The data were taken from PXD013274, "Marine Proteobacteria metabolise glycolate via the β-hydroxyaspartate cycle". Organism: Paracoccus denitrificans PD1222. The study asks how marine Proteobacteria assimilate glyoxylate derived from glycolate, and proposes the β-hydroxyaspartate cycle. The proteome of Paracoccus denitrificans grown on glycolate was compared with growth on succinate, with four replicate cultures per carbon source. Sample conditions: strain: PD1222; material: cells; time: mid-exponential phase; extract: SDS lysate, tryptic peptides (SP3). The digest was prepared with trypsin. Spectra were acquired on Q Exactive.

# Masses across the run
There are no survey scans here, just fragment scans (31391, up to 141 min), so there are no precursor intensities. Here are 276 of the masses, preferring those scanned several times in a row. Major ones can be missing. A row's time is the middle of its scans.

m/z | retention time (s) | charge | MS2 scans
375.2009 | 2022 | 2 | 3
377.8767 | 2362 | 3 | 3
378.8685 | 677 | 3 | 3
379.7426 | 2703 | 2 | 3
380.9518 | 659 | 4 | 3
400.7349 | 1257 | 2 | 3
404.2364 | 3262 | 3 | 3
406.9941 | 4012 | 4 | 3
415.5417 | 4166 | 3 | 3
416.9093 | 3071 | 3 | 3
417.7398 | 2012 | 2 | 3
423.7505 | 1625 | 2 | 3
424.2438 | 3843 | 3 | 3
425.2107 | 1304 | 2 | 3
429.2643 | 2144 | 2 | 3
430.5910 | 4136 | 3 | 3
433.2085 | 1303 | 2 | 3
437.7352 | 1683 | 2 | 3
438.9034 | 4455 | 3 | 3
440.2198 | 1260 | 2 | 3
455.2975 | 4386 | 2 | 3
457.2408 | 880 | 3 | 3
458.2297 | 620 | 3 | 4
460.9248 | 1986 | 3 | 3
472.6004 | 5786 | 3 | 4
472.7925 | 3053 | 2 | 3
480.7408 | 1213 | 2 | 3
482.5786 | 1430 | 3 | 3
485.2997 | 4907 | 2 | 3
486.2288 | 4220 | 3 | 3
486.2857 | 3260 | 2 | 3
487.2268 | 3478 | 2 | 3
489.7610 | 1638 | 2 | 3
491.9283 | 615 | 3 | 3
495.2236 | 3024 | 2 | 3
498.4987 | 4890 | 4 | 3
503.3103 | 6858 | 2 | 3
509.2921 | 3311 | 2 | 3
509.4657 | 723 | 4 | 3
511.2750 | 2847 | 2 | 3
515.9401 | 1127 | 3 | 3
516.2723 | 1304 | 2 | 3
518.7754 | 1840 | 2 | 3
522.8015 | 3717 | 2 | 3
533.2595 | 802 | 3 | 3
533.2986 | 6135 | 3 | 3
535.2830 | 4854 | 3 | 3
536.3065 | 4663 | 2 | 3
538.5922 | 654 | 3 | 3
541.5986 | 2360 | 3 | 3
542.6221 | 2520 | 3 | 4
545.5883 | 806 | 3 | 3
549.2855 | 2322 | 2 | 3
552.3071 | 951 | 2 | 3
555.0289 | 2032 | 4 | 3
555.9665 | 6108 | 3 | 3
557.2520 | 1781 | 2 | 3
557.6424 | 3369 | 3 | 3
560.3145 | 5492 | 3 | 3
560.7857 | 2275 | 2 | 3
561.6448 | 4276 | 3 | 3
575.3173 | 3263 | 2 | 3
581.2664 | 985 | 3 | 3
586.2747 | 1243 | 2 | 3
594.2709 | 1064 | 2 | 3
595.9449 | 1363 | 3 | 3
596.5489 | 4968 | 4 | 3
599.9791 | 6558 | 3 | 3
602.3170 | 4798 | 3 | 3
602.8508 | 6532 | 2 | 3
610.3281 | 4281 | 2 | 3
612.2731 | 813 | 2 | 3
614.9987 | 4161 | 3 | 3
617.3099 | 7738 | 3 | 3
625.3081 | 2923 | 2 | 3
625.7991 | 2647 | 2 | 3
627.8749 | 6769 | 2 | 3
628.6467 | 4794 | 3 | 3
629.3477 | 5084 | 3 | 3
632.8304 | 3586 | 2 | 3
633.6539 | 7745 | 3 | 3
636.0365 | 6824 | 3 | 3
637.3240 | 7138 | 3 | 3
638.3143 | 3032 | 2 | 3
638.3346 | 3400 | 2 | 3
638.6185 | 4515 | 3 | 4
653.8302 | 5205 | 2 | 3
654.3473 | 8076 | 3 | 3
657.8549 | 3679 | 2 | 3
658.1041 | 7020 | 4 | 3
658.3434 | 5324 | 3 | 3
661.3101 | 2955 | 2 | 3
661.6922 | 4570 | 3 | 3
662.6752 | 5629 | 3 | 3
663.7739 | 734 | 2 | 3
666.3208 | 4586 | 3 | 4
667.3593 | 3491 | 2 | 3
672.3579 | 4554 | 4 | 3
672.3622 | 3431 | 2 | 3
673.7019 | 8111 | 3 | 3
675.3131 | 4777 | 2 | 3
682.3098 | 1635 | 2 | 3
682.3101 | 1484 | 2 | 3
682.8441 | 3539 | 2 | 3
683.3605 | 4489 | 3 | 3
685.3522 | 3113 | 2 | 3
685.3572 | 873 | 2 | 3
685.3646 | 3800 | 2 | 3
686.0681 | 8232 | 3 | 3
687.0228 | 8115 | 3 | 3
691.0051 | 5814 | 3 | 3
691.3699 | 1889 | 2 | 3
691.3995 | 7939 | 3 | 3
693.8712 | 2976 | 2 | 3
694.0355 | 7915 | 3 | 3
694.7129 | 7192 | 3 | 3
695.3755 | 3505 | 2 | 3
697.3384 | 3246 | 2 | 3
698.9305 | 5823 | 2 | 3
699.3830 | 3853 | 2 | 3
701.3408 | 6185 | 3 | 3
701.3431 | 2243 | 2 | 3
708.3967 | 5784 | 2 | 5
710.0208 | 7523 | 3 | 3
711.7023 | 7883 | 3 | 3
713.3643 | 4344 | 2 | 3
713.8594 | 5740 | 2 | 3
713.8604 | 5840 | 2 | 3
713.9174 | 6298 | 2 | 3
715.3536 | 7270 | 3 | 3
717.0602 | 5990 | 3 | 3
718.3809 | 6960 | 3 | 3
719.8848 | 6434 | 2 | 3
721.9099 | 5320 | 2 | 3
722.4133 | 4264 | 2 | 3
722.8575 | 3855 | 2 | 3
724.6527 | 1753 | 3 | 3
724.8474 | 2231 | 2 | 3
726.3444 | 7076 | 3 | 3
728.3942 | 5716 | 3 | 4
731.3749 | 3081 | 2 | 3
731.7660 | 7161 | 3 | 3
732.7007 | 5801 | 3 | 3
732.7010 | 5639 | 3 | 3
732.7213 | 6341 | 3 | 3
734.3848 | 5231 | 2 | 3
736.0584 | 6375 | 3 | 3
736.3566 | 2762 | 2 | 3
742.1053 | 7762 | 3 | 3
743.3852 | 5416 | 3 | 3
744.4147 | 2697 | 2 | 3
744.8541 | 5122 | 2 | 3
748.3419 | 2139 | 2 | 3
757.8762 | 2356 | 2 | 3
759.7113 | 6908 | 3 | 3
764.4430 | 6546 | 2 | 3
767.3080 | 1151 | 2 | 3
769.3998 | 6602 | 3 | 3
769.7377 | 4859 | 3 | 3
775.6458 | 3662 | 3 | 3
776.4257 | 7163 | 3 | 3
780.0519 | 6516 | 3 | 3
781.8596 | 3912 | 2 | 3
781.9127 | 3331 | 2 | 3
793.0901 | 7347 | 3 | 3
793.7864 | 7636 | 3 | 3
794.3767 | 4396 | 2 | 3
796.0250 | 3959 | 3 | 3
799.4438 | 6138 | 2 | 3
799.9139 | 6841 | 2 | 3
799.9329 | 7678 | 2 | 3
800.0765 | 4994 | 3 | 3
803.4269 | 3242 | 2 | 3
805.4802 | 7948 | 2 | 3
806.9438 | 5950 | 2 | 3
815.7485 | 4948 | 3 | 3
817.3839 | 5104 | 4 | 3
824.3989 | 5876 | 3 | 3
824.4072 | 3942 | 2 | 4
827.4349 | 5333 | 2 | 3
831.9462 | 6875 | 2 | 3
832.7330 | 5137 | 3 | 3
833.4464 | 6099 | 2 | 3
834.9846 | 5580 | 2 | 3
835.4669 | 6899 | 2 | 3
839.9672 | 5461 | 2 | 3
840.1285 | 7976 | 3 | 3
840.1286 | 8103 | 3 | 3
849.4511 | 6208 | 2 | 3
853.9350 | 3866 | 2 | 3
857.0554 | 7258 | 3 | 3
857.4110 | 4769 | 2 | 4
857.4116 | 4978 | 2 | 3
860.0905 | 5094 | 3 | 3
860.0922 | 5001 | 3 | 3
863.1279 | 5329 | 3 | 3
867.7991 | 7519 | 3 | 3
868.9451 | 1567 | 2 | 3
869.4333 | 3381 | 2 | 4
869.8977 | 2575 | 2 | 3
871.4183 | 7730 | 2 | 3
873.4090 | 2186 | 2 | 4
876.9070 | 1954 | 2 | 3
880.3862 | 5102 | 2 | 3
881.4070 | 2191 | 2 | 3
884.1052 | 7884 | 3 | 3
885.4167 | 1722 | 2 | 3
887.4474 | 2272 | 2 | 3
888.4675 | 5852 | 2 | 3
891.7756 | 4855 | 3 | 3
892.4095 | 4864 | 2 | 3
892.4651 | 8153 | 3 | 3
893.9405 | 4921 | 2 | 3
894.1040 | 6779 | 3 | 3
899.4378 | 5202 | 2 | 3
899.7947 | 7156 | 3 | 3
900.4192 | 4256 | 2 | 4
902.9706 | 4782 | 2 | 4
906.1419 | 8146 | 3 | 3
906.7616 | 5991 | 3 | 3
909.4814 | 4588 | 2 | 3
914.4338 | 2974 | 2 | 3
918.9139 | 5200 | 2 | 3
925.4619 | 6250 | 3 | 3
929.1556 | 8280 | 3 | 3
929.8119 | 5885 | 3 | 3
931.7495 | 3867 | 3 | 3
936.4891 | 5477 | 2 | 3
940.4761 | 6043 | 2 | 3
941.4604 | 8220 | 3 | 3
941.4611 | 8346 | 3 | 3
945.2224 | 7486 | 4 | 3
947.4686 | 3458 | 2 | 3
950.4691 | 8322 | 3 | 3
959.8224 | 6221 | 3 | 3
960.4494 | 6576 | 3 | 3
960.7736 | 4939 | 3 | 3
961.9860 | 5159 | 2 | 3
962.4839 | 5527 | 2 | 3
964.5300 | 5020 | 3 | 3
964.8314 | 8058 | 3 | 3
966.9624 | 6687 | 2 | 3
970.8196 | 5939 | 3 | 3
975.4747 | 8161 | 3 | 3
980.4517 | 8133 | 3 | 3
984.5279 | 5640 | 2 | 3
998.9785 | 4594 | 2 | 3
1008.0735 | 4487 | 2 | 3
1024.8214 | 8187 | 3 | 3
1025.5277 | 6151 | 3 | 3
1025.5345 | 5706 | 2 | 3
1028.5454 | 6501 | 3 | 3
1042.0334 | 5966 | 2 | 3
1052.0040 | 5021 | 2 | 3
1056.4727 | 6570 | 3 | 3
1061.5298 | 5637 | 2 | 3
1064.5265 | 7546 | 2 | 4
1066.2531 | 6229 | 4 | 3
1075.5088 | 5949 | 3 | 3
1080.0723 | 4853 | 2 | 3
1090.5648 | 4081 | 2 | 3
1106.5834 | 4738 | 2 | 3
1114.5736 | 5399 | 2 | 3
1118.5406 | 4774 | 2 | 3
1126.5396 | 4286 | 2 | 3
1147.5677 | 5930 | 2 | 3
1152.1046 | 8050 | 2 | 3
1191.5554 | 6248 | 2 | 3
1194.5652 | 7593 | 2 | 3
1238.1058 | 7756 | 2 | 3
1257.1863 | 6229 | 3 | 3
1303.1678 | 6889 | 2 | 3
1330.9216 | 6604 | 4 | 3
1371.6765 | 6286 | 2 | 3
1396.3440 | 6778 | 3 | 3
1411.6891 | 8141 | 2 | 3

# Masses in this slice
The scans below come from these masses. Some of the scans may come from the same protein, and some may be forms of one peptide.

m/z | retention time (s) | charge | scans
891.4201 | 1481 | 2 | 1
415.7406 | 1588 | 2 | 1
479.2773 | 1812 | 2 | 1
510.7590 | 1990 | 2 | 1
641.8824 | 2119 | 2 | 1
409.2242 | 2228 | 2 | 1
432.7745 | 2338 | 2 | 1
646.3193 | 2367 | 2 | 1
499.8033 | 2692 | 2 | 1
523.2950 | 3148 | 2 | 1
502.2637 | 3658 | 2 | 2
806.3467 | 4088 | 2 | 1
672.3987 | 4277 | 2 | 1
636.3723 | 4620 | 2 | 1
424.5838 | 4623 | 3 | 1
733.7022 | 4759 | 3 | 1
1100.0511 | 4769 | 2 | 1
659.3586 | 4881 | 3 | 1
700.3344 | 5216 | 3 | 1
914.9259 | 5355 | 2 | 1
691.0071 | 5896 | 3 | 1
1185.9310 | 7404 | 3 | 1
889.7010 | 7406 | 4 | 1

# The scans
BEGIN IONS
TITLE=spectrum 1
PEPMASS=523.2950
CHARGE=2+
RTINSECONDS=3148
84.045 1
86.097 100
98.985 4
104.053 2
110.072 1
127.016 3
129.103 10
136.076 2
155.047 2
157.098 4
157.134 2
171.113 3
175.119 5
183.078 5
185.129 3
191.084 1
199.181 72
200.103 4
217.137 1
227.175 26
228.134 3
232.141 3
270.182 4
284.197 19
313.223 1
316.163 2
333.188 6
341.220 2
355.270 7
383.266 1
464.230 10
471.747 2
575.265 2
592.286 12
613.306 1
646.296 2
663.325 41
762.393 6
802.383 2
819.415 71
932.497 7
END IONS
Fragment ions:
- 175.119: y1 +R
- 232.141: y2 +G
- 333.188: y3 +T
- 464.230: y4 +M
- 592.286: y5 +Q
- 663.325: y6 +A
- 762.393: y7 +V
- 819.415: y8 +G
- 932.497: y9 +L
- 227.175: b2 +LL
- 284.197: b3 +G
- 383.266: b4 +V
- 316.163: y3-NH3
- 575.265: y5-NH3
- 646.296: y6-NH3
- 802.383: y8-NH3
- 199.181: a2
- 355.270: a4
- 129.103: internal GV-CO
- 157.098: internal GV
- 171.113: internal LG
- 200.103: internal AQ
- 228.134: internal GVA
- 270.182: internal LGV
- 341.220: internal LGVA
- 84.045: immonium Q-NH3
- 86.097: immonium L/I
- 104.053: immonium M
Best hit: LLGVAQMTGR (prob. 99%)
Protein: Homoserine dehydrogenase (Pden_3678, A1B8A1)

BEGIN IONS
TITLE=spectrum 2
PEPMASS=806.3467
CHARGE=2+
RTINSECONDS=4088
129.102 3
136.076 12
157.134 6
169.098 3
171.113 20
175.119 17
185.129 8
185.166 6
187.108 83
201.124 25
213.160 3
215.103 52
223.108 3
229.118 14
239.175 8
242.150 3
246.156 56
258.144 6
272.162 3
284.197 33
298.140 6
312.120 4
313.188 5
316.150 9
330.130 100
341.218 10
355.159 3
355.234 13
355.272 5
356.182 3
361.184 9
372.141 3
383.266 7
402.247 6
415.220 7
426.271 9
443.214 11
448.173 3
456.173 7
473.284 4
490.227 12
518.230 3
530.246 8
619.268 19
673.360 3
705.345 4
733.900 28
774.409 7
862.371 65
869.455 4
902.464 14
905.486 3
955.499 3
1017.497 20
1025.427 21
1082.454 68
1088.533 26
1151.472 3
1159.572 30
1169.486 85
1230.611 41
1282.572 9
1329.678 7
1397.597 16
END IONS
Fragment ions:
- 175.119: y1 +R
- 246.156: y2 +A
- 361.184: y3 +D
- 490.227: y4 +E
- 619.268: y5 +E
- 862.371: y7 +GW
- 1025.427: y8 +Y
- 1082.454: y9 +G
- 1169.486: y10 +S
- 1282.572: y11 +L
- 1397.597: y12 +D
- 215.103: b2 +DV
- 330.130: b3 +D
- 443.214: b4 +L
- 530.246: b5 +S
- 1151.472: y10-H2O
- 312.120: b3-H2O
- 187.108: a2
- 415.220: a4
- 201.124: internal LS
- 229.118: internal DL
- 258.144: internal LSG
- 298.140: internal DLS-H2O
- 316.150: internal DLS
- 136.076: immonium Y
Best hit: DVDLSGYGWEEDAR (prob. 99%)
Protein: Homoserine dehydrogenase (Pden_3678, A1B8A1)
Likely also present: VALVAAADQTEAALNR, 2+, precursor 806.94. Ions: b2 171.113, b3 284.197, b4 383.266, y3 402.247, y4 473.284, y6 673.360, y7 774.409, y8 902.464, y9 1017.497, y10 1088.533, y11 1159.572, y12 1230.611, y13 1329.678

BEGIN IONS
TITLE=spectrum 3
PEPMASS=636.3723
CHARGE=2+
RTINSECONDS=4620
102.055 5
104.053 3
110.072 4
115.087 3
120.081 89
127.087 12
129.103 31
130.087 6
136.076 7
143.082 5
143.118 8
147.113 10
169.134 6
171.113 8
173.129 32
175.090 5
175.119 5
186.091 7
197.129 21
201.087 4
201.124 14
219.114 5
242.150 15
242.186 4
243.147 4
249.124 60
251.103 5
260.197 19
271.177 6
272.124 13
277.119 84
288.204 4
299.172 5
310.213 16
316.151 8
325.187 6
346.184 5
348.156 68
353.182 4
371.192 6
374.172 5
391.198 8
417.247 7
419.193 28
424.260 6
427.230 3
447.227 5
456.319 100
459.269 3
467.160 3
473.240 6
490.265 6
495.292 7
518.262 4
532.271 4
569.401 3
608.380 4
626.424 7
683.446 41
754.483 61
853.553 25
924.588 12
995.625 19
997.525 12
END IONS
Fragment ions:
- 147.113: y1 +K
- 260.197: y2 +I
- 456.319: y4 +PV
- 569.401: y5 +I
- 626.424: y6 +G
- 683.446: y7 +G
- 754.483: y8 +A
- 853.553: y9 +V
- 924.588: y10 +A
- 995.625: y11 +A
- 277.119: b2 +FE
- 348.156: b3 +A
- 419.193: b4 +A
- 518.262: b5 +V
- 129.103: y1-H2O
- 130.087: y1-NH3
- 242.186: y2-H2O
- 249.124: a2
- 391.198: a4
- 490.265: a5
- 115.087: internal AA-CO
- 143.082: internal AA
- 143.118: internal AV-CO
- 169.134: internal PV-CO
- 171.113: internal AV
- 197.129: internal PV
- 201.087: internal EA
- 242.150: internal AAV
- 272.124: internal EAA
- 299.172: internal AVAG
- 310.213: internal IPV
- 325.187: internal GGIP
- 371.192: internal EAAV
- 102.055: immonium E
- 120.081: immonium F
Best hit: FEAAVAGGIPVIK (prob. 99%)
Protein: Homoserine dehydrogenase (Pden_3678, A1B8A1)

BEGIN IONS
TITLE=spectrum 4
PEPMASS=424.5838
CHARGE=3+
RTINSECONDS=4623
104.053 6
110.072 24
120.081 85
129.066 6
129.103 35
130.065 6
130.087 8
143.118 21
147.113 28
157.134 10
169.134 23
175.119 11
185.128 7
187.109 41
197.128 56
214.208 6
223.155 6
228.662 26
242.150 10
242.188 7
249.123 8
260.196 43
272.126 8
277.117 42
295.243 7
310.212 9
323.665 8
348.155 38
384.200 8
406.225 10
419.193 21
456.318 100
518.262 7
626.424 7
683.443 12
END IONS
Same neutral mass as scan 3, at another charge and at about the same time. Shared peaks include that scan's b3, b4, b5, y1, y2, y4, y6 and y7.
Fragment ions:
- 147.113: y1 +K
- 260.196: y2 +I
- 456.318: y4 +PV
- 228.662: y4^2
- 626.424: y6 +GI
- 683.443: y7 +G
- 277.117: b2 +FE
- 348.155: b3 +A
- 419.193: b4 +A
- 518.262: b5 +V
- 129.103: y1-H2O
- 130.087: y1-NH3
- 242.188: y2-H2O
- 249.123: a2
- 129.066: internal AG
- 169.134: internal PV-CO
- 197.128: internal PV
- 242.150: internal AAV
- 272.126: internal EAA
- 310.212: internal IPV
- 120.081: immonium F
Best hit: FEAAVAGGIPVIK (prob. 99%)
Protein: Homoserine dehydrogenase (Pden_3678, A1B8A1)

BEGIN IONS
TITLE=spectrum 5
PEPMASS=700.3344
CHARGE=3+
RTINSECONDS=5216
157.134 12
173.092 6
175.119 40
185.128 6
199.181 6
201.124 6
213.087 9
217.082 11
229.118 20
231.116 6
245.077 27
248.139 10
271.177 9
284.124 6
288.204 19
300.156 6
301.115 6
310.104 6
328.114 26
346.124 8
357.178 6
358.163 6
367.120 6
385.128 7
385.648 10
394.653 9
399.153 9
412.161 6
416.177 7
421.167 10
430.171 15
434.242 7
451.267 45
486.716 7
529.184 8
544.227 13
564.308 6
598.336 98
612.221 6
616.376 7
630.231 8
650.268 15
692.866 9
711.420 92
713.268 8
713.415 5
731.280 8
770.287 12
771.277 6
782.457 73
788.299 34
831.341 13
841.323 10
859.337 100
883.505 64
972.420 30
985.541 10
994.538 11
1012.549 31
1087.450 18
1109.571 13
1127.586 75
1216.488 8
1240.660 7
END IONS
Fragment ions:
- 175.119: y1 +R
- 288.204: y2 +L
- 451.267: y3 +Y
- 598.336: y4 +F
- 711.420: y5 +L
- 782.457: y6 +A
- 883.505: y7 +T
- 1012.549: y8 +E
- 1240.660: y10 +LD
- 385.128: b3 +C(+57.02)SH
- 529.184: b5 +GS
- 630.231: b6 +T
- 731.280: b7 +T
- 788.299: b8 +G
- 394.653: b8^2
- 859.337: b9 +A
- 430.171: b9^2
- 972.420: b10 +L
- 486.716: b10^2
- 1087.450: b11 +D
- 544.227: b11^2
- 1216.488: b12 +E
- 271.177: y2-NH3
- 434.242: y3-NH3
- 994.538: y8-H2O
- 1109.571: y9-H2O
- 367.120: b3-H2O
- 612.221: b6-H2O
- 713.268: b7-H2O
- 770.287: b8-H2O
- 385.648: b8-H2O^2
- 841.323: b9-H2O
- 421.167: b9-H2O^2
- 650.268: b13-H2O^2
- 831.341: a9
- 157.134: internal AL-CO
- 173.092: internal TA
- 185.128: internal AL
- 201.124: internal LD-CO
- 217.082: internal DE-CO
- 229.118: internal LD
- 245.077: internal DE
- 300.156: internal ALD
- 328.114: internal DET-H2O
- 346.124: internal DET
- 357.178: internal GALD
- 358.163: internal LDE
Best hit: C(+57.02)SHGSTTGALDETALFYLR (prob. 98%)
Protein: SufBD protein (Pden_3967, A1B939)

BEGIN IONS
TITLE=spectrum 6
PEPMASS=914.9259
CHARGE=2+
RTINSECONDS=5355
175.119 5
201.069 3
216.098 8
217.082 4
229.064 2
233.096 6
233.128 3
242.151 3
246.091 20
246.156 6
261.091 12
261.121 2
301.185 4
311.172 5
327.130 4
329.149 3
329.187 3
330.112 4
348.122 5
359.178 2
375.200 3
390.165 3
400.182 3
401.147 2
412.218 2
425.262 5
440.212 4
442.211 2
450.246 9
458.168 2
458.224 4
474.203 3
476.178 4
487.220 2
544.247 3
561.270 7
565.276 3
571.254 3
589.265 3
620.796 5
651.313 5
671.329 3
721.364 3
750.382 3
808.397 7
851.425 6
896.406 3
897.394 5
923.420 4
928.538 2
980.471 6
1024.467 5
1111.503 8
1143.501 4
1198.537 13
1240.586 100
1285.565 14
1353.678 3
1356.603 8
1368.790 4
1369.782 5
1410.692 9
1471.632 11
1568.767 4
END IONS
Fragment ions:
- 175.119: y1 +R
- 246.156: y2 +A
- 375.200: y3 +E
- 651.313: y5 +FE
- 750.382: y6 +V
- 851.425: y7 +T
- 980.471: y8 +E
- 1240.586: y10 +PY
- 620.796: y10^2
- 1353.678: y11 +L
- 1410.692: y12 +G
- 1568.767: y14 +SA
- 261.091: b2 +ME
- 348.122: b3 +S
- 476.178: b5 +AG
- 589.265: b6 +L
- 487.220: y4-NH3
- 330.112: b3-H2O
- 401.147: b4-H2O
- 458.168: b5-H2O
- 571.254: b6-H2O
- 233.096: a2
- 561.270: a6
- 216.098: internal SAG
- 217.082: internal ES
- 242.151: internal AGL
- 390.165: internal PYE
Best hit: MESAGLPYETVFEEAR (prob. 99%)
Protein: Homoserine dehydrogenase (Pden_3678, A1B8A1)
Likely also present: MNIDASSSTDSGVDFGAR, 2+, precursor 915.40. Ions: b2 246.091, b3 359.178, y4 450.246, b4 474.203, y5 565.276, y7 721.364, y8 808.397, y9 923.420, y10 1024.467, y11 1111.503, y12 1198.537, y13 1285.565, y14 1356.603, y15 1471.632

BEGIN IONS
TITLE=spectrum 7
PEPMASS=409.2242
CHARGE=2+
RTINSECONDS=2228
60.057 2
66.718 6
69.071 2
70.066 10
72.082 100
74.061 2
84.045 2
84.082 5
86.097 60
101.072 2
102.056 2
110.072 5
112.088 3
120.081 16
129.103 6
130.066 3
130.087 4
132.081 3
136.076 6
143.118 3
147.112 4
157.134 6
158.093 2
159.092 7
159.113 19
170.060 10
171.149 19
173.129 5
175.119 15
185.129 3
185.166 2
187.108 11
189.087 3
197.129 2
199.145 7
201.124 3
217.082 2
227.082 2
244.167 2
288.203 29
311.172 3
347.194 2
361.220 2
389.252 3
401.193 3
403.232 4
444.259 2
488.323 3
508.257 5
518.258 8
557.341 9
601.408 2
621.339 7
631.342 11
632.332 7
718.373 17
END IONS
Fragment ions:
- 175.119: y1 +R
- 288.203: y2 +I
- 403.232: y3 +D
- 518.258: y4 +D
- 631.342: y5 +I
- 718.373: y6 +S
- 187.108: b2 +VS
- 158.093: y1-NH3
- 159.113: a2
- 173.129: internal SI-CO
- 201.124: internal SI
- 72.082: immonium V
- 86.097: immonium L/I
- 112.088: immonium R-NH3
Best hit: VSIDDIR (prob. 90%) or VSIDDLR (prob. 10%)
These differ only by I and L, which have the same mass.
Protein: Homoserine dehydrogenase (Pden_3678, A1B8A1)

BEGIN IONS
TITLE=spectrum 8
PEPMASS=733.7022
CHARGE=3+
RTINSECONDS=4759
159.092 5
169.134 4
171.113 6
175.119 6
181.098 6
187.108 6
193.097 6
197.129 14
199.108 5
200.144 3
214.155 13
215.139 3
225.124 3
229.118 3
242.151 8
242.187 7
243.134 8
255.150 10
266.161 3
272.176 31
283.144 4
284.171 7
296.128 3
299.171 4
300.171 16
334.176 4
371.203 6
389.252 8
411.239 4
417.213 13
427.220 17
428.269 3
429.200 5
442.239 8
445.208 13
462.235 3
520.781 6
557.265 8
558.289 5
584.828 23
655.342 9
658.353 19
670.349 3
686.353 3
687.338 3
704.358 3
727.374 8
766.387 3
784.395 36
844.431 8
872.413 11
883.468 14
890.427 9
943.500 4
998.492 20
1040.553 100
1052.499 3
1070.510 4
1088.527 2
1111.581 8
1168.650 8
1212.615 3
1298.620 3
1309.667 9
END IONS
Fragment ions:
- 284.171: y2 +HK
- 371.203: y3 +S
- 442.239: y4 +A
- 557.265: y5 +D
- 670.349: y6 +I
- 727.374: y7 +G
- 784.395: y8 +G
- 883.468: y9 +V
- 998.492: y10 +D
- 1111.581: y11 +L
- 1212.615: y12 +T
- 1309.667: y13 +P
- 655.342: y13^2
- 242.151: b2 +QL
- 299.171: b3 +G
- 462.235: b4 +Y
- 704.358: b6 +LE
- 890.427: b8 +AD
- 1088.527: b10 +PT
- 266.161: y2-H2O
- 766.387: y8-H2O
- 225.124: b2-NH3
- 445.208: b4-NH3
- 558.289: b5-NH3
- 686.353: b6-H2O
- 687.338: b6-NH3
- 872.413: b8-H2O
- 1070.510: b10-H2O
- 1298.620: b12-H2O
- 214.155: a2
- 334.176: internal LGY
- 427.220: internal DPTL
- 429.200: internal LEAD
Best hit: QLGYLEADPTLDVGGIDASHK (prob. 99%)
Protein: Homoserine dehydrogenase (Pden_3678, A1B8A1)
Likely also present: WLKPVWPGDTLR, 2+, precursor 734.41. Ions: y1 175.119, b2 300.171, y3 389.252, b3 428.269, y6 658.353, y7 844.431, y8 943.500, y9 1040.553, y10 1168.650

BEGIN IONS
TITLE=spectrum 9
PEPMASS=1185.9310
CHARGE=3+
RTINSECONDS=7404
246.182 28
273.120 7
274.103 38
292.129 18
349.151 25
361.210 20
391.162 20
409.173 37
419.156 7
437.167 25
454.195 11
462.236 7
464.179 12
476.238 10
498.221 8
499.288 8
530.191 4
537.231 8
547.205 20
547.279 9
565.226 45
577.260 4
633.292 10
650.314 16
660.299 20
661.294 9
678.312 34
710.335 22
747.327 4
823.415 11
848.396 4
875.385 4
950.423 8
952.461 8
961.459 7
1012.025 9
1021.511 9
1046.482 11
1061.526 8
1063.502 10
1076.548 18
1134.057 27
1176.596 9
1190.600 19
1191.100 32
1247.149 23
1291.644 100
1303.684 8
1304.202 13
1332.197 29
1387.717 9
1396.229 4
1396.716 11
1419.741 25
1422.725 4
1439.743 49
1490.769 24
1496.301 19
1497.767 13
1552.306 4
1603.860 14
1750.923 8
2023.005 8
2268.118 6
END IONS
Fragment ions:
- 246.182: y2 +VK
- 361.210: y3 +D
- 476.238: y4 +D
- 547.279: y5 +A
- 710.335: y6 +Y
- 823.415: y7 +I
- 952.461: y8 +E
- 1291.644: y11 +PEL
- 1419.741: y12 +K
- 1490.769: y13 +A
- 1603.860: y14 +L
- 1750.923: y15 +F
- 1012.025: y18^2 +GSQ
- 1076.548: y19^2 +E
- 1134.057: y20^2 +D
- 1190.600: y21^2 +L
- 1247.149: y22^2 +L
- 1303.684: y23^2 +L
- 1332.197: y24^2 +G
- 1396.229: y25^2 +Q
- 1439.743: y26^2 +S
- 1496.301: y27^2 +I
- 274.103: b3 +TDG
- 437.167: b4 +Y
- 565.226: b5 +Q
- 678.312: b6 +I
- 950.423: b9 +SQG
- 1063.502: b10 +L
- 1176.596: b11 +L
- 1387.717: y25-NH3^2
- 419.156: b4-H2O
- 660.299: b6-H2O
- 747.327: b7-H2O
- 875.385: b8-H2O
- 1046.482: b10-NH3
- 409.173: a4
- 537.231: a5
- 650.314: a6
- 273.120: internal SQG
- 292.129: internal YQ
- 349.151: internal GYQ
- 462.236: internal GYQI
- 464.179: internal DGYQ
- 1191.100: y21^2 iso1
Best hit: TDGYQISQGLLLDEGSQFLAKPELEIYADDVK (prob. 99%)
Protein: SufBD protein (Pden_3967, A1B939)

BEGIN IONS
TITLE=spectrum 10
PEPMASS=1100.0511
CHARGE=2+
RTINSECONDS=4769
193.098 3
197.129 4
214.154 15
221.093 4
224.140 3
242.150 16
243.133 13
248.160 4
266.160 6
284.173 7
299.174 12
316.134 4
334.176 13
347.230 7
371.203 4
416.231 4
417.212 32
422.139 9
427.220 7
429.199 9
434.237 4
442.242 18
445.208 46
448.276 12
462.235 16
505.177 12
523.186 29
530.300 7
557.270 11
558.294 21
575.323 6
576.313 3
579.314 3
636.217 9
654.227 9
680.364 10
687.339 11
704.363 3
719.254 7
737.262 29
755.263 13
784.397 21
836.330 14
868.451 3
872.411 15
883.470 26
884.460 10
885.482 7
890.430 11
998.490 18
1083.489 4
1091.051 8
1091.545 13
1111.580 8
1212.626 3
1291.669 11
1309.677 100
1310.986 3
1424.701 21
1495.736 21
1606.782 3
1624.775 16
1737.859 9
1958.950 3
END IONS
Same neutral mass as scan 8, at another charge and at about the same time. The peaks in common include scan 8's y4, y5, y8, y9, y10, y11, y12 and y13.
Fragment ions:
- 284.173: y2 +HK
- 371.203: y3 +S
- 442.242: y4 +A
- 557.270: y5 +D
- 784.397: y8 +GGI
- 883.470: y9 +V
- 998.490: y10 +D
- 1111.580: y11 +L
- 1212.626: y12 +T
- 1309.677: y13 +P
- 1424.701: y14 +D
- 1495.736: y15 +A
- 1624.775: y16 +E
- 1737.859: y17 +L
- 242.150: b2 +QL
- 299.174: b3 +G
- 462.235: b4 +Y
- 575.323: b5 +L
- 704.363: b6 +E
- 890.430: b8 +AD
- 266.160: y2-H2O
- 1291.669: y13-H2O
- 1606.782: y16-H2O
- 224.140: b2-H2O
- 445.208: b4-NH3
- 558.294: b5-NH3
- 687.339: b6-NH3
- 872.411: b8-H2O
- 214.154: a2
- 434.237: a4
- 1091.051: precursor-H2O^2
- 1091.545: precursor-NH3^2
- 193.098: internal GY-CO
- 221.093: internal GY
- 243.133: internal LE
- 334.176: internal LGY
- 427.220: internal DPTL
- 429.199: internal LEAD
Best hit: QLGYLEADPTLDVGGIDASHK (prob. 99%)
Protein: Homoserine dehydrogenase (Pden_3678, A1B8A1)

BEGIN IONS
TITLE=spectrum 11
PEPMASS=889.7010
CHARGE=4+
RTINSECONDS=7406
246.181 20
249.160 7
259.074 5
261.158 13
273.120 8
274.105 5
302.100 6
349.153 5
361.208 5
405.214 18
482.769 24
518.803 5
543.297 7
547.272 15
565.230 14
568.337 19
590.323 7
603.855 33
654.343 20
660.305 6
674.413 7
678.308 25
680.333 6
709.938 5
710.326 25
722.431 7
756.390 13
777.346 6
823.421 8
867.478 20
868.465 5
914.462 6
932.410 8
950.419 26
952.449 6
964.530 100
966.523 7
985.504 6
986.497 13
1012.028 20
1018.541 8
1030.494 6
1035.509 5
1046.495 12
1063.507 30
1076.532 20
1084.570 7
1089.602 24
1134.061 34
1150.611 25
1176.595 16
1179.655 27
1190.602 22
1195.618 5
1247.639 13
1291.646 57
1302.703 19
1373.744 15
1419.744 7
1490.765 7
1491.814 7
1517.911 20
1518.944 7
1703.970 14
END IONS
Same neutral mass as scan 9, in a different charge state and at about the same time. The peaks in common include scan 9's y8, y11, y12, y13, y18^2, y19^2, y20^2 and y21^2.
Fragment ions:
- 246.181: y2 +VK
- 361.208: y3 +D
- 547.272: y5 +AD
- 710.326: y6 +Y
- 823.421: y7 +I
- 952.449: y8 +E
- 1291.646: y11 +PEL
- 1419.744: y12 +K
- 1490.765: y13 +A
- 1012.028: y18^2
- 1076.532: y19^2 +E
- 1134.061: y20^2 +D
- 1190.602: y21^2 +L
- 274.105: b3 +TDG
- 565.230: b5 +YQ
- 678.308: b6 +I
- 950.419: b9 +SQG
- 1063.507: b10 +L
- 1176.595: b11 +L
- 660.305: b6-H2O
- 932.410: b9-H2O
- 1046.495: b10-NH3
- 1035.509: a10
- 261.158: internal FL
- 273.120: internal SQG
- 302.100: internal DEG
- 349.153: internal GYQ
- 405.214: internal YQI
Best hit: TDGYQISQGLLLDEGSQFLAKPELEIYADDVK (prob. 99%)
Protein: SufBD protein (Pden_3967, A1B939)
Likely also present: TPALGDVPYAVQM(+15.99)EPNLVVEFYAK, 3+, precursor 889.78. Ions: b7 654.343, y6 756.390, b9 914.462, b10 985.504, b11 1084.570

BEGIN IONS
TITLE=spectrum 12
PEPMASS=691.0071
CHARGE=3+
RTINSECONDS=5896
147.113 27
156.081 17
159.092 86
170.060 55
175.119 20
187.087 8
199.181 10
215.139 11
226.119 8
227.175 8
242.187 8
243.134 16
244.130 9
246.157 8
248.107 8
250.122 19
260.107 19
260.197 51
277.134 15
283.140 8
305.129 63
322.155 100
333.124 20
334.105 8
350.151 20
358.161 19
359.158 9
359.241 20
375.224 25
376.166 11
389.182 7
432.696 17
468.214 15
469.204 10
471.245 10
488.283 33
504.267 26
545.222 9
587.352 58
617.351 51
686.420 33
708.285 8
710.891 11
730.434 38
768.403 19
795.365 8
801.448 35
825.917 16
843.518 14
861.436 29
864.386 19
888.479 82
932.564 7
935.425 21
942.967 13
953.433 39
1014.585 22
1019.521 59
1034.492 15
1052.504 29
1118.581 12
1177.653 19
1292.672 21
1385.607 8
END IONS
Fragment ions:
- 175.119: y1 +R
- 246.157: y2 +A
- 359.241: y3 +I
- 488.283: y4 +E
- 587.352: y5 +V
- 686.420: y6 +V
- 801.448: y7 +D
- 888.479: y8 +S
- 1019.521: y9 +M
- 1118.581: y10 +V
- 283.140: b4
- 469.204: b6 +GE
- 795.365: b10
- 953.433: b12 +SA
- 1052.504: b13 +V
- 1385.607: b16 +MSD
- 322.155: b5-H2O
- 864.386: b11-H2O
- 935.425: b12-H2O
- 1034.492: b13-H2O
- 215.139: internal EI-CO
- 226.119: internal PGA
- 243.134: internal EI
- 334.105: internal MSD
Best hit: GPGAGEGPTASAVMSDVVEIAR (prob. 99%)
Protein: Homoserine dehydrogenase (Pden_3678, A1B8A1)
Likely also present: WYADDKDYGNLLLEDLK, 3+, precursor 691.01. Ions: y1 147.113, y2 260.197, b2 350.151, y3 375.224, y4 504.267, y5 617.351, y6 730.434, y7 843.518, y9 1014.585, y10 1177.653, y11 1292.672

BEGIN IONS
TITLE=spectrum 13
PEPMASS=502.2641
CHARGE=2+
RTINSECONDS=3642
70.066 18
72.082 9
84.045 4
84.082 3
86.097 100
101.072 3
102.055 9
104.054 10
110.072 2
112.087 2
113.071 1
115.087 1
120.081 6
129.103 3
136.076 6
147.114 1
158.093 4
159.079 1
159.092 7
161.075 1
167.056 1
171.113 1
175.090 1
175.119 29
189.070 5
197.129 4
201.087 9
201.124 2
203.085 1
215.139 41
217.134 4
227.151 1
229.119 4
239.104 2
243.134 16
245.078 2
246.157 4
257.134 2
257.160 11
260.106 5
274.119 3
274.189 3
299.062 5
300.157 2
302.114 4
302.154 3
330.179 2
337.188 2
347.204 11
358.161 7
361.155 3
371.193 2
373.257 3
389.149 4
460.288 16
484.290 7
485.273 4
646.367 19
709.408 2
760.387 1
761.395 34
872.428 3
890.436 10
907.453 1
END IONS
Fragment ions:
- 175.119: y1 +R
- 246.157: y2 +A
- 347.204: y3 +T
- 460.288: y4 +L
- 646.367: y5 +W
- 761.395: y6 +D
- 890.436: y7 +E
- 243.134: b2 +LE
- 358.161: b3 +D
- 158.093: y1-NH3
- 330.179: y3-NH3
- 872.428: y7-H2O
- 215.139: a2
- 245.078: internal ED
- 274.119: internal DW-CO
- 302.114: internal DW
- 84.045: immonium E-H2O
- 86.097: immonium L/I
- 102.055: immonium E
- 112.087: immonium R-NH3
- 159.092: immonium W
Best hit: LEDWLTAR (prob. 99%)
Protein: SufBD protein (Pden_3967, A1B939)

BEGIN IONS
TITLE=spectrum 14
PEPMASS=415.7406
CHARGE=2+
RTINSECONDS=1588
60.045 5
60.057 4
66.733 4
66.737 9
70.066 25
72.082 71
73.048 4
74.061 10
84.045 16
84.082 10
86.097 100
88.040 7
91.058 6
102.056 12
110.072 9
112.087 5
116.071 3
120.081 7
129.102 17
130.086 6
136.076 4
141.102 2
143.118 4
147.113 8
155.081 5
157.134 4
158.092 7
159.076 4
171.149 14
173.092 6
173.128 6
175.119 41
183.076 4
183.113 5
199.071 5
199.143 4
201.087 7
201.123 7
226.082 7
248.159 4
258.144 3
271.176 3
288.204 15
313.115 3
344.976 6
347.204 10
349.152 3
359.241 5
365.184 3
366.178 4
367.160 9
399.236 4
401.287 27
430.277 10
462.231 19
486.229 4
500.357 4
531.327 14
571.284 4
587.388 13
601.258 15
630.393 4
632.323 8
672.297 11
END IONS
Fragment ions:
- 175.119: y1 +R
- 288.204: y2 +L
- 401.287: y3 +I
- 500.357: y4 +V
- 587.388: y5 +S
- 158.092: y1-NH3
- 271.176: y2-NH3
- 226.082: b2-H2O
- 313.115: b3-H2O
- 102.056: a1
- 60.045: immonium S
- 72.082: immonium V
- 84.045: immonium E-H2O
- 86.097: immonium L/I
- 112.087: immonium R-NH3
Best hit: ENSVILR (prob. 70%) or EAVTAALR (prob. 20%)
More than one peptide fits the precursor and some of the fragments.

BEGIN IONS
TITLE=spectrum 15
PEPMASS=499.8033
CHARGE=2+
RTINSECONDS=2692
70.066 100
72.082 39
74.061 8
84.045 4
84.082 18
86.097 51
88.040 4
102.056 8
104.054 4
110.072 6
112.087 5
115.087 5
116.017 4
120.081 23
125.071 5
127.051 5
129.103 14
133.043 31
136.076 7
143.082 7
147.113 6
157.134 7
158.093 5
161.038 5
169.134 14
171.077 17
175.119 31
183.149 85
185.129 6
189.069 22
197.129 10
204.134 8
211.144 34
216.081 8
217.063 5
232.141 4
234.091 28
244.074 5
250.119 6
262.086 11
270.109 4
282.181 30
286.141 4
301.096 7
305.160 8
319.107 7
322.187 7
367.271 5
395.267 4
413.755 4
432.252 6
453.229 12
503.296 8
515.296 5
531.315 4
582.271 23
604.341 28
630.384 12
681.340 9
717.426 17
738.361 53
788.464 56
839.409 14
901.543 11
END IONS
Fragment ions:
- 175.119: y1 +R
- 503.296: y5
- 604.341: y6 +T
- 717.426: y7 +I
- 788.464: y8 +A
- 901.543: y9 +I
- 211.144: b2 +PI
- 282.181: b3 +A
- 395.267: b4 +I
- 158.093: y1-NH3
- 183.149: a2
- 367.271: a4
- 157.134: internal IA-CO
- 185.129: internal IA
- 70.066: immonium P
- 72.082: immonium V
- 74.061: immonium T
- 86.097: immonium L/I
- 112.087: immonium R-NH3
Best hit: PIAITAVSAR (prob. 99%)
Protein: Homoserine dehydrogenase (Pden_3678, A1B8A1)

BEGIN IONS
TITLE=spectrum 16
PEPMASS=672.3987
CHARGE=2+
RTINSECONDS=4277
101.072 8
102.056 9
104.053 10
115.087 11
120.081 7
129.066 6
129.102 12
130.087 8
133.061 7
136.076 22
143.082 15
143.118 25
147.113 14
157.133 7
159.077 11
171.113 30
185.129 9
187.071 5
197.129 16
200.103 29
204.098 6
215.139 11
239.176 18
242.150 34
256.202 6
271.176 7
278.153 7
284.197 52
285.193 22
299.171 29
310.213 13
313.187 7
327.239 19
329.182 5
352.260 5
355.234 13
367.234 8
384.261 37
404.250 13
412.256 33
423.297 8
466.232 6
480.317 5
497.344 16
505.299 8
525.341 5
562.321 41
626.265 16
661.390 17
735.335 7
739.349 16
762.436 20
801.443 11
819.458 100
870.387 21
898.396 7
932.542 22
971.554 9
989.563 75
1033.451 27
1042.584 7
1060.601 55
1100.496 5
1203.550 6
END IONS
Fragment ions:
- 147.113: y1 +K
- 404.250: y4 +GTV
- 505.299: y5 +T
- 562.321: y6 +G
- 661.390: y7 +V
- 762.436: y8 +T
- 819.458: y9 +G
- 932.542: y10 +L
- 989.563: y11 +G
- 1060.601: y12 +A
- 171.113: b2 +LG
- 284.197: b3 +I
- 355.234: b4 +A
- 412.256: b5 +G
- 525.341: b6 +L
- 129.102: y1-H2O
- 130.087: y1-NH3
- 801.443: y9-H2O
- 971.554: y11-H2O
- 1042.584: y12-H2O
- 143.118: a2
- 256.202: a3
- 327.239: a4
- 384.261: a5
- 497.344: a6
- 101.072: internal AG-CO
- 129.066: internal AG
- 157.133: internal IA-CO
- 159.077: internal GT
- 185.129: internal IA
- 242.150: internal GIA
- 299.171: internal GIAG
- 329.182: internal GLGT
Best hit: LGIAGLGTVGTGTVK (prob. 99%)
Protein: Homoserine dehydrogenase (Pden_3678, A1B8A1)
Likely also present: AAGLYMIC(+57.02)TMSK, 2+, precursor 673.32. Ions: b2 143.082, b3 200.103, b4 313.187, y4 466.232, y5 626.265, y6 739.349, y7 870.387, y8 1033.451

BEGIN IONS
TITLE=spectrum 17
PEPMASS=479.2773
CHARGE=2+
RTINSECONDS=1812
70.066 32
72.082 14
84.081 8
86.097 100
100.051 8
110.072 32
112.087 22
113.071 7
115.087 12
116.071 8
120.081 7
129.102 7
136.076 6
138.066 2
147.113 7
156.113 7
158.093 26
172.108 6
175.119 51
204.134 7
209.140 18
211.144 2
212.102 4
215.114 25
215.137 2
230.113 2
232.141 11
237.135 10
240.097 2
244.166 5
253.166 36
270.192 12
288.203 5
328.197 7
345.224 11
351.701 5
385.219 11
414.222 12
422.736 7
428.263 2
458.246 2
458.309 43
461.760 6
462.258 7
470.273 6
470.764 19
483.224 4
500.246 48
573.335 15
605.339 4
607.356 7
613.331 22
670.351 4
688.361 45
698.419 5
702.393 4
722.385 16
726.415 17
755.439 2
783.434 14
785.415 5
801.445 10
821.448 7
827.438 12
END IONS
Fragment ions:
- 175.119: y1 +R
- 232.141: y2 +G
- 345.224: y3 +L
- 458.309: y4 +I
- 573.335: y5 +D
- 688.361: y6 +D
- 422.736: y7^2 +R
- 270.192: b2 +LR
- 385.219: b3 +D
- 500.246: b4 +D
- 613.331: b5 +I
- 726.415: b6 +L
- 783.434: b7 +G
- 158.093: y1-NH3
- 215.114: y2-NH3
- 328.197: y3-NH3
- 670.351: y6-H2O
- 827.438: y7-NH3
- 414.222: y7-NH3^2
- 253.166: b2-NH3
- 483.224: b4-NH3
- 698.419: a6
- 755.439: a7
- 470.273: precursor-H2O^2
- 470.764: precursor-NH3^2
- 86.097: immonium L/I
- 112.087: immonium R-NH3
Best hit: LRDDILGR (prob. 99%)
Protein: SufBD protein (Pden_3967, A1B939)

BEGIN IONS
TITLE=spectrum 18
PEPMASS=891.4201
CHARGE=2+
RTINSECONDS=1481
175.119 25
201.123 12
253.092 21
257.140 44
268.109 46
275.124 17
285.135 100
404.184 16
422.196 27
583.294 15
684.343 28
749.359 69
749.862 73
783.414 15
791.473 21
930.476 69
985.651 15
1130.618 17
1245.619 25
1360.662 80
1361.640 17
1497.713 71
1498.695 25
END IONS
Fragment ions:
- 175.119: y1 +R
- 583.294: y5
- 684.343: y6 +T
- 783.414: y7 +V
- 930.476: y8 +F
- 1245.619: y11 +DTV
- 1360.662: y12 +D
- 1497.713: y13 +H
- 749.359: y13^2
- 285.135: b2 +FH
- 422.196: b3 +H
- 404.184: b3-H2O
- 257.140: a2
- 201.123: internal TV
- 253.092: internal HD
- 275.124: internal HH
- 749.862: y13^2 iso1
Best hit: FHHDDTVFVTHAAER (prob. 99%)
Protein: SufBD protein (Pden_3967, A1B939)

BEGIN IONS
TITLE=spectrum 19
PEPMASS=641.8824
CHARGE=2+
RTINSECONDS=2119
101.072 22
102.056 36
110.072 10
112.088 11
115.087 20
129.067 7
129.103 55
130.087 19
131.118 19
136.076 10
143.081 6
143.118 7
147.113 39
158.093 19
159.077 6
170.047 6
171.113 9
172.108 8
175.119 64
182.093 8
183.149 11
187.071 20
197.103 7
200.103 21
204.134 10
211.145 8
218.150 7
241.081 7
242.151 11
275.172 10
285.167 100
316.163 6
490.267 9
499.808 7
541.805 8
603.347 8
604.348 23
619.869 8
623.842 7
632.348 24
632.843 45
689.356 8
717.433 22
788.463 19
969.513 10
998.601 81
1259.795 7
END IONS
Relative to scan 15, this peptide measures about 284.16 Da heavier. Recurring here: that scan's y1, y6, y7 and y8.
Fragment ions:
- 175.119: y1 +R
- 604.348: y6
- 717.433: y7 +I
- 788.463: y8 +A
- 998.601: y10 +PI
- 499.808: y10^2
- 129.067: b2 +AG
- 285.167: b3 +R
- 158.093: y1-NH3
- 316.163: y3-NH3
- 101.072: a2
- 143.118: internal AV-CO
- 159.077: internal SA
- 171.113: internal AV
- 183.149: internal PI-CO
- 211.145: internal PI
- 112.088: immonium R-NH3
Best hit: AGRPIAITAVSAR (prob. 99%)
Protein: Homoserine dehydrogenase (Pden_3678, A1B8A1)

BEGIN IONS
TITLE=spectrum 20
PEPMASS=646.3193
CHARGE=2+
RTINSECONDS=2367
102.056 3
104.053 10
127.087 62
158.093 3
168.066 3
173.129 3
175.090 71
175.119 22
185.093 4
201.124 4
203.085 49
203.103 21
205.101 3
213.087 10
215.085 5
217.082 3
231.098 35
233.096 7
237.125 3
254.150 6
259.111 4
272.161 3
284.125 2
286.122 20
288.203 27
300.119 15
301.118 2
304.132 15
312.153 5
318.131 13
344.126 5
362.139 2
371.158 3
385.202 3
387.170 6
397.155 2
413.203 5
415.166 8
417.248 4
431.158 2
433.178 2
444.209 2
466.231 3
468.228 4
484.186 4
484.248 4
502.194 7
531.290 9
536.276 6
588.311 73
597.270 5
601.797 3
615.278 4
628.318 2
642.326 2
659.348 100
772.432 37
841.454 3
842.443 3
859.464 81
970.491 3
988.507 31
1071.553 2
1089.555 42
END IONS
Fragment ions:
- 175.119: y1 +R
- 288.203: y2 +I
- 417.248: y3 +E
- 531.290: y4 +N
- 588.311: y5 +G
- 659.348: y6 +A
- 772.432: y7 +L
- 859.464: y8 +S
- 988.507: y9 +E
- 1089.555: y10 +T
- 203.085: b2 +AM
- 304.132: b3 +T
- 433.178: b4 +E
- 158.093: y1-NH3
- 642.326: y6-NH3
- 841.454: y8-H2O
- 842.443: y8-NH3
- 970.491: y9-H2O
- 1071.553: y10-H2O
- 536.276: y10-H2O^2
- 601.797: y11-H2O^2
- 286.122: b3-H2O
- 415.166: b4-H2O
- 502.194: b5-H2O
- 615.278: b6-H2O
- 175.090: a2
- 173.129: internal SL-CO
- 201.124: internal SL
- 203.103: internal TE-CO
- 205.101: internal MT-CO
- 213.087: internal TE-H2O
- 215.085: internal MT-H2O
- 217.082: internal ES
- 231.098: internal TE
- 233.096: internal MT
- 254.150: internal SLA-H2O
- 272.161: internal SLA
- 300.119: internal TES-H2O
- 318.131: internal TES
- 344.126: internal MTE-H2O
- 362.139: internal MTE
- 102.056: immonium E
- 104.053: immonium M
Best hit: AMTESLAGNEIR (prob. 99%)
Protein: Homoserine dehydrogenase (Pden_3678, A1B8A1)

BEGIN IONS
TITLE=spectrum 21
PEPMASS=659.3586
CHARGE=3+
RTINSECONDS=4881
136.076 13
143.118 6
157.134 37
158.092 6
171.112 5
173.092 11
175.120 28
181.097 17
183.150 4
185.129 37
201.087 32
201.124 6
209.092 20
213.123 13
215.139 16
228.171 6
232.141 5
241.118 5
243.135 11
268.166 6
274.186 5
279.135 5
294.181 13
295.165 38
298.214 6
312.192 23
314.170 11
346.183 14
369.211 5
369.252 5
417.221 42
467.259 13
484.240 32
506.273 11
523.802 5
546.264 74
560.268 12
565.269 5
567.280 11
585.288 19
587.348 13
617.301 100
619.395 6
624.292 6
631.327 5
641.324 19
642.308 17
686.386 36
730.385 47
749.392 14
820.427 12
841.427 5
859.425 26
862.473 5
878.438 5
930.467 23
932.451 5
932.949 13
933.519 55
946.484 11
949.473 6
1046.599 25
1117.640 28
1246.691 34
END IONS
Fragment ions:
- 175.120: y1 +R
- 232.141: y2 +G
- 346.183: y3 +N
- 417.221: y4 +A
- 546.264: y5 +E
- 617.301: y6 +A
- 730.385: y7 +L
- 859.425: y8 +E
- 930.467: y9 +A
- 185.129: b2 +AL
- 298.214: b3 +L
- 369.252: b4 +A
- 619.395: b6 +IH
- 933.519: b9 +GQE
- 467.259: b9^2
- 1046.599: b10 +L
- 523.802: b10^2
- 1117.640: b11 +A
- 1246.691: b12 +E
- 158.092: y1-NH3
- 841.427: y8-H2O
- 157.134: a2
- 173.092: internal AE-CO
- 201.087: internal AE
- 215.139: internal EL-CO
- 243.135: internal EL
- 314.170: internal ELA
Best hit: ALLAIHGQELAELAEANGR (prob. 99%)
Protein: Homoserine dehydrogenase (Pden_3678, A1B8A1)

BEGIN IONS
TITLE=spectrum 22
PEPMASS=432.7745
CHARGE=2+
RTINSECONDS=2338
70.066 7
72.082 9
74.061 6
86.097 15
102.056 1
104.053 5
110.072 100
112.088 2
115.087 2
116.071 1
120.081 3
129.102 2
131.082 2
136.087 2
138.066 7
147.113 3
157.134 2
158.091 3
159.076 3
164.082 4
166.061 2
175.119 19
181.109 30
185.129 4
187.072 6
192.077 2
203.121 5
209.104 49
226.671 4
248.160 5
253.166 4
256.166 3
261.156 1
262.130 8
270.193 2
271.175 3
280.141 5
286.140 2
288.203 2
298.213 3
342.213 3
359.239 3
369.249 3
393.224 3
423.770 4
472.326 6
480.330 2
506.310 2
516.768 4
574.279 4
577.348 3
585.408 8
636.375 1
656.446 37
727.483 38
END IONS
Fragment ions:
- 175.119: y1 +R
- 288.203: y2 +L
- 359.239: y3 +A
- 472.326: y4 +L
- 585.408: y5 +L
- 656.446: y6 +A
- 727.483: y7 +A
- 209.104: b2 +HA
- 280.141: b3 +A
- 393.224: b4 +L
- 506.310: b5 +L
- 577.348: b6 +A
- 158.091: y1-NH3
- 270.193: y2-H2O
- 271.175: y2-NH3
- 342.213: y3-NH3
- 262.130: b3-H2O
- 181.109: a2
- 423.770: precursor-H2O^2
- 157.134: internal AL-CO
- 185.129: internal AL
- 256.166: internal AAL
- 298.213: internal ALL
- 369.249: internal AALL
- 86.097: immonium L/I
- 110.072: immonium H
- 112.088: immonium R-NH3
Best hit: HAALLALR (prob. 99%)
Protein: Homoserine dehydrogenase (Pden_3678, A1B8A1)

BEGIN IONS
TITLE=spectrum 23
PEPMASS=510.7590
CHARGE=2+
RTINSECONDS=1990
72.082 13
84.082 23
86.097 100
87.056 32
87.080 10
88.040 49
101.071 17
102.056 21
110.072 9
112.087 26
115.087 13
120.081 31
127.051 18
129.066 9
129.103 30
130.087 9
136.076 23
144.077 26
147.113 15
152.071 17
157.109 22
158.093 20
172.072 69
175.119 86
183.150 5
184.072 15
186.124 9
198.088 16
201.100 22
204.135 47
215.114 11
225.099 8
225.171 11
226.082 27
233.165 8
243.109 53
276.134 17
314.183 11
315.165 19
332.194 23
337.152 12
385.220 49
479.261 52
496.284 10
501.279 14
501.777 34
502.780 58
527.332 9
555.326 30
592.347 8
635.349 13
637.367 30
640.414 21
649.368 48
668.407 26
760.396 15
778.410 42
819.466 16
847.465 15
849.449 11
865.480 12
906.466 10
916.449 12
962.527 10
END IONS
Fragment ions:
- 147.113: y1 +K
- 204.135: y2 +G
- 332.194: y3 +Q
- 479.261: y4 +F
- 592.347: y5 +I
- 649.368: y6 +G
- 778.410: y7 +E
- 849.449: y8 +A
- 906.466: y9 +G
- 172.072: b2 +NG
- 243.109: b3 +A
- 129.103: y1-H2O
- 130.087: y1-NH3
- 186.124: y2-H2O
- 314.183: y3-H2O
- 315.165: y3-NH3
- 760.396: y7-H2O
- 225.099: b3-H2O
- 226.082: b3-NH3
- 87.056: a1
- 144.077: a2
- 215.114: a3
- 129.066: internal GA
- 276.134: internal FQ
- 84.082: immonium K-NH3
- 86.097: immonium L/I
- 101.071: immonium Q
- 102.056: immonium E
- 120.081: immonium F
Best hit: NGAEGIFQGK (prob. 99%)
Protein: SufBD protein (Pden_3967, A1B939)

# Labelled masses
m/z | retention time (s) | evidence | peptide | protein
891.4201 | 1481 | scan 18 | FHHDDTVFVTHAAER | SufBD protein (A1B939)
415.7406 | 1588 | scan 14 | ENSVILR (uncertain) | -
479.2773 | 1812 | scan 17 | LRDDILGR | SufBD protein (A1B939)
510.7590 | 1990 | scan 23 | NGAEGIFQGK | SufBD protein (A1B939)
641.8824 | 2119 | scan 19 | AGRPIAITAVSAR | Homoserine dehydrogenase (A1B8A1)
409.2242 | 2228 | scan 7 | VSIDDIR | Homoserine dehydrogenase (A1B8A1)
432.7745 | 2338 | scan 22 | HAALLALR | Homoserine dehydrogenase (A1B8A1)
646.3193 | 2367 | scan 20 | AMTESLAGNEIR | Homoserine dehydrogenase (A1B8A1)
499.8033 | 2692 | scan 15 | PIAITAVSAR | Homoserine dehydrogenase (A1B8A1)
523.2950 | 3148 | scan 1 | LLGVAQMTGR | Homoserine dehydrogenase (A1B8A1)
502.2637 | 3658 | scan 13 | LEDWLTAR | SufBD protein (A1B939)
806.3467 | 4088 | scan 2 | DVDLSGYGWEEDAR | Homoserine dehydrogenase (A1B8A1)
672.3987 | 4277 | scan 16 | LGIAGLGTVGTGTVK | Homoserine dehydrogenase (A1B8A1)
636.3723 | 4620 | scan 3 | FEAAVAGGIPVIK | Homoserine dehydrogenase (A1B8A1)
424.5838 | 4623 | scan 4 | FEAAVAGGIPVIK | Homoserine dehydrogenase (A1B8A1)
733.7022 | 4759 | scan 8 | QLGYLEADPTLDVGGIDASHK | Homoserine dehydrogenase (A1B8A1)
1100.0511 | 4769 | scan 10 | QLGYLEADPTLDVGGIDASHK | Homoserine dehydrogenase (A1B8A1)
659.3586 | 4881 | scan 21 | ALLAIHGQELAELAEANGR | Homoserine dehydrogenase (A1B8A1)
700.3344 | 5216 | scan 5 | C(+57.02)SHGSTTGALDETALFYLR | SufBD protein (A1B939)
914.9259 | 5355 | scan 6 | MESAGLPYETVFEEAR | Homoserine dehydrogenase (A1B8A1)
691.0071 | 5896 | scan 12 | GPGAGEGPTASAVMSDVVEIAR | Homoserine dehydrogenase (A1B8A1)
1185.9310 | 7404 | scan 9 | TDGYQISQGLLLDEGSQFLAKPELEIYADDVK | SufBD protein (A1B939)
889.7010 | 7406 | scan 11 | TDGYQISQGLLLDEGSQFLAKPELEIYADDVK | SufBD protein (A1B939)

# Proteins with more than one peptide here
- Scans 1, 2, 3, 4, 6, 7, 8, 10, 12, 15, 16, 19, 20, 21 and 22: 13 peptides of Homoserine dehydrogenase (Pden_3678, A1B8A1). These scans cover residues 15-29, 34-54, 61-74, 116-134, 138-162, 179-215, 241-247, 258-267 and 308-329 of its 438 residues.
- Scans 5, 9, 11, 13, 17, 18 and 23: 6 peptides of SufBD protein (Pden_3967, A1B939). These scans cover residues 300-314, 327-336, 346-396 and 426-441 of its 448 residues.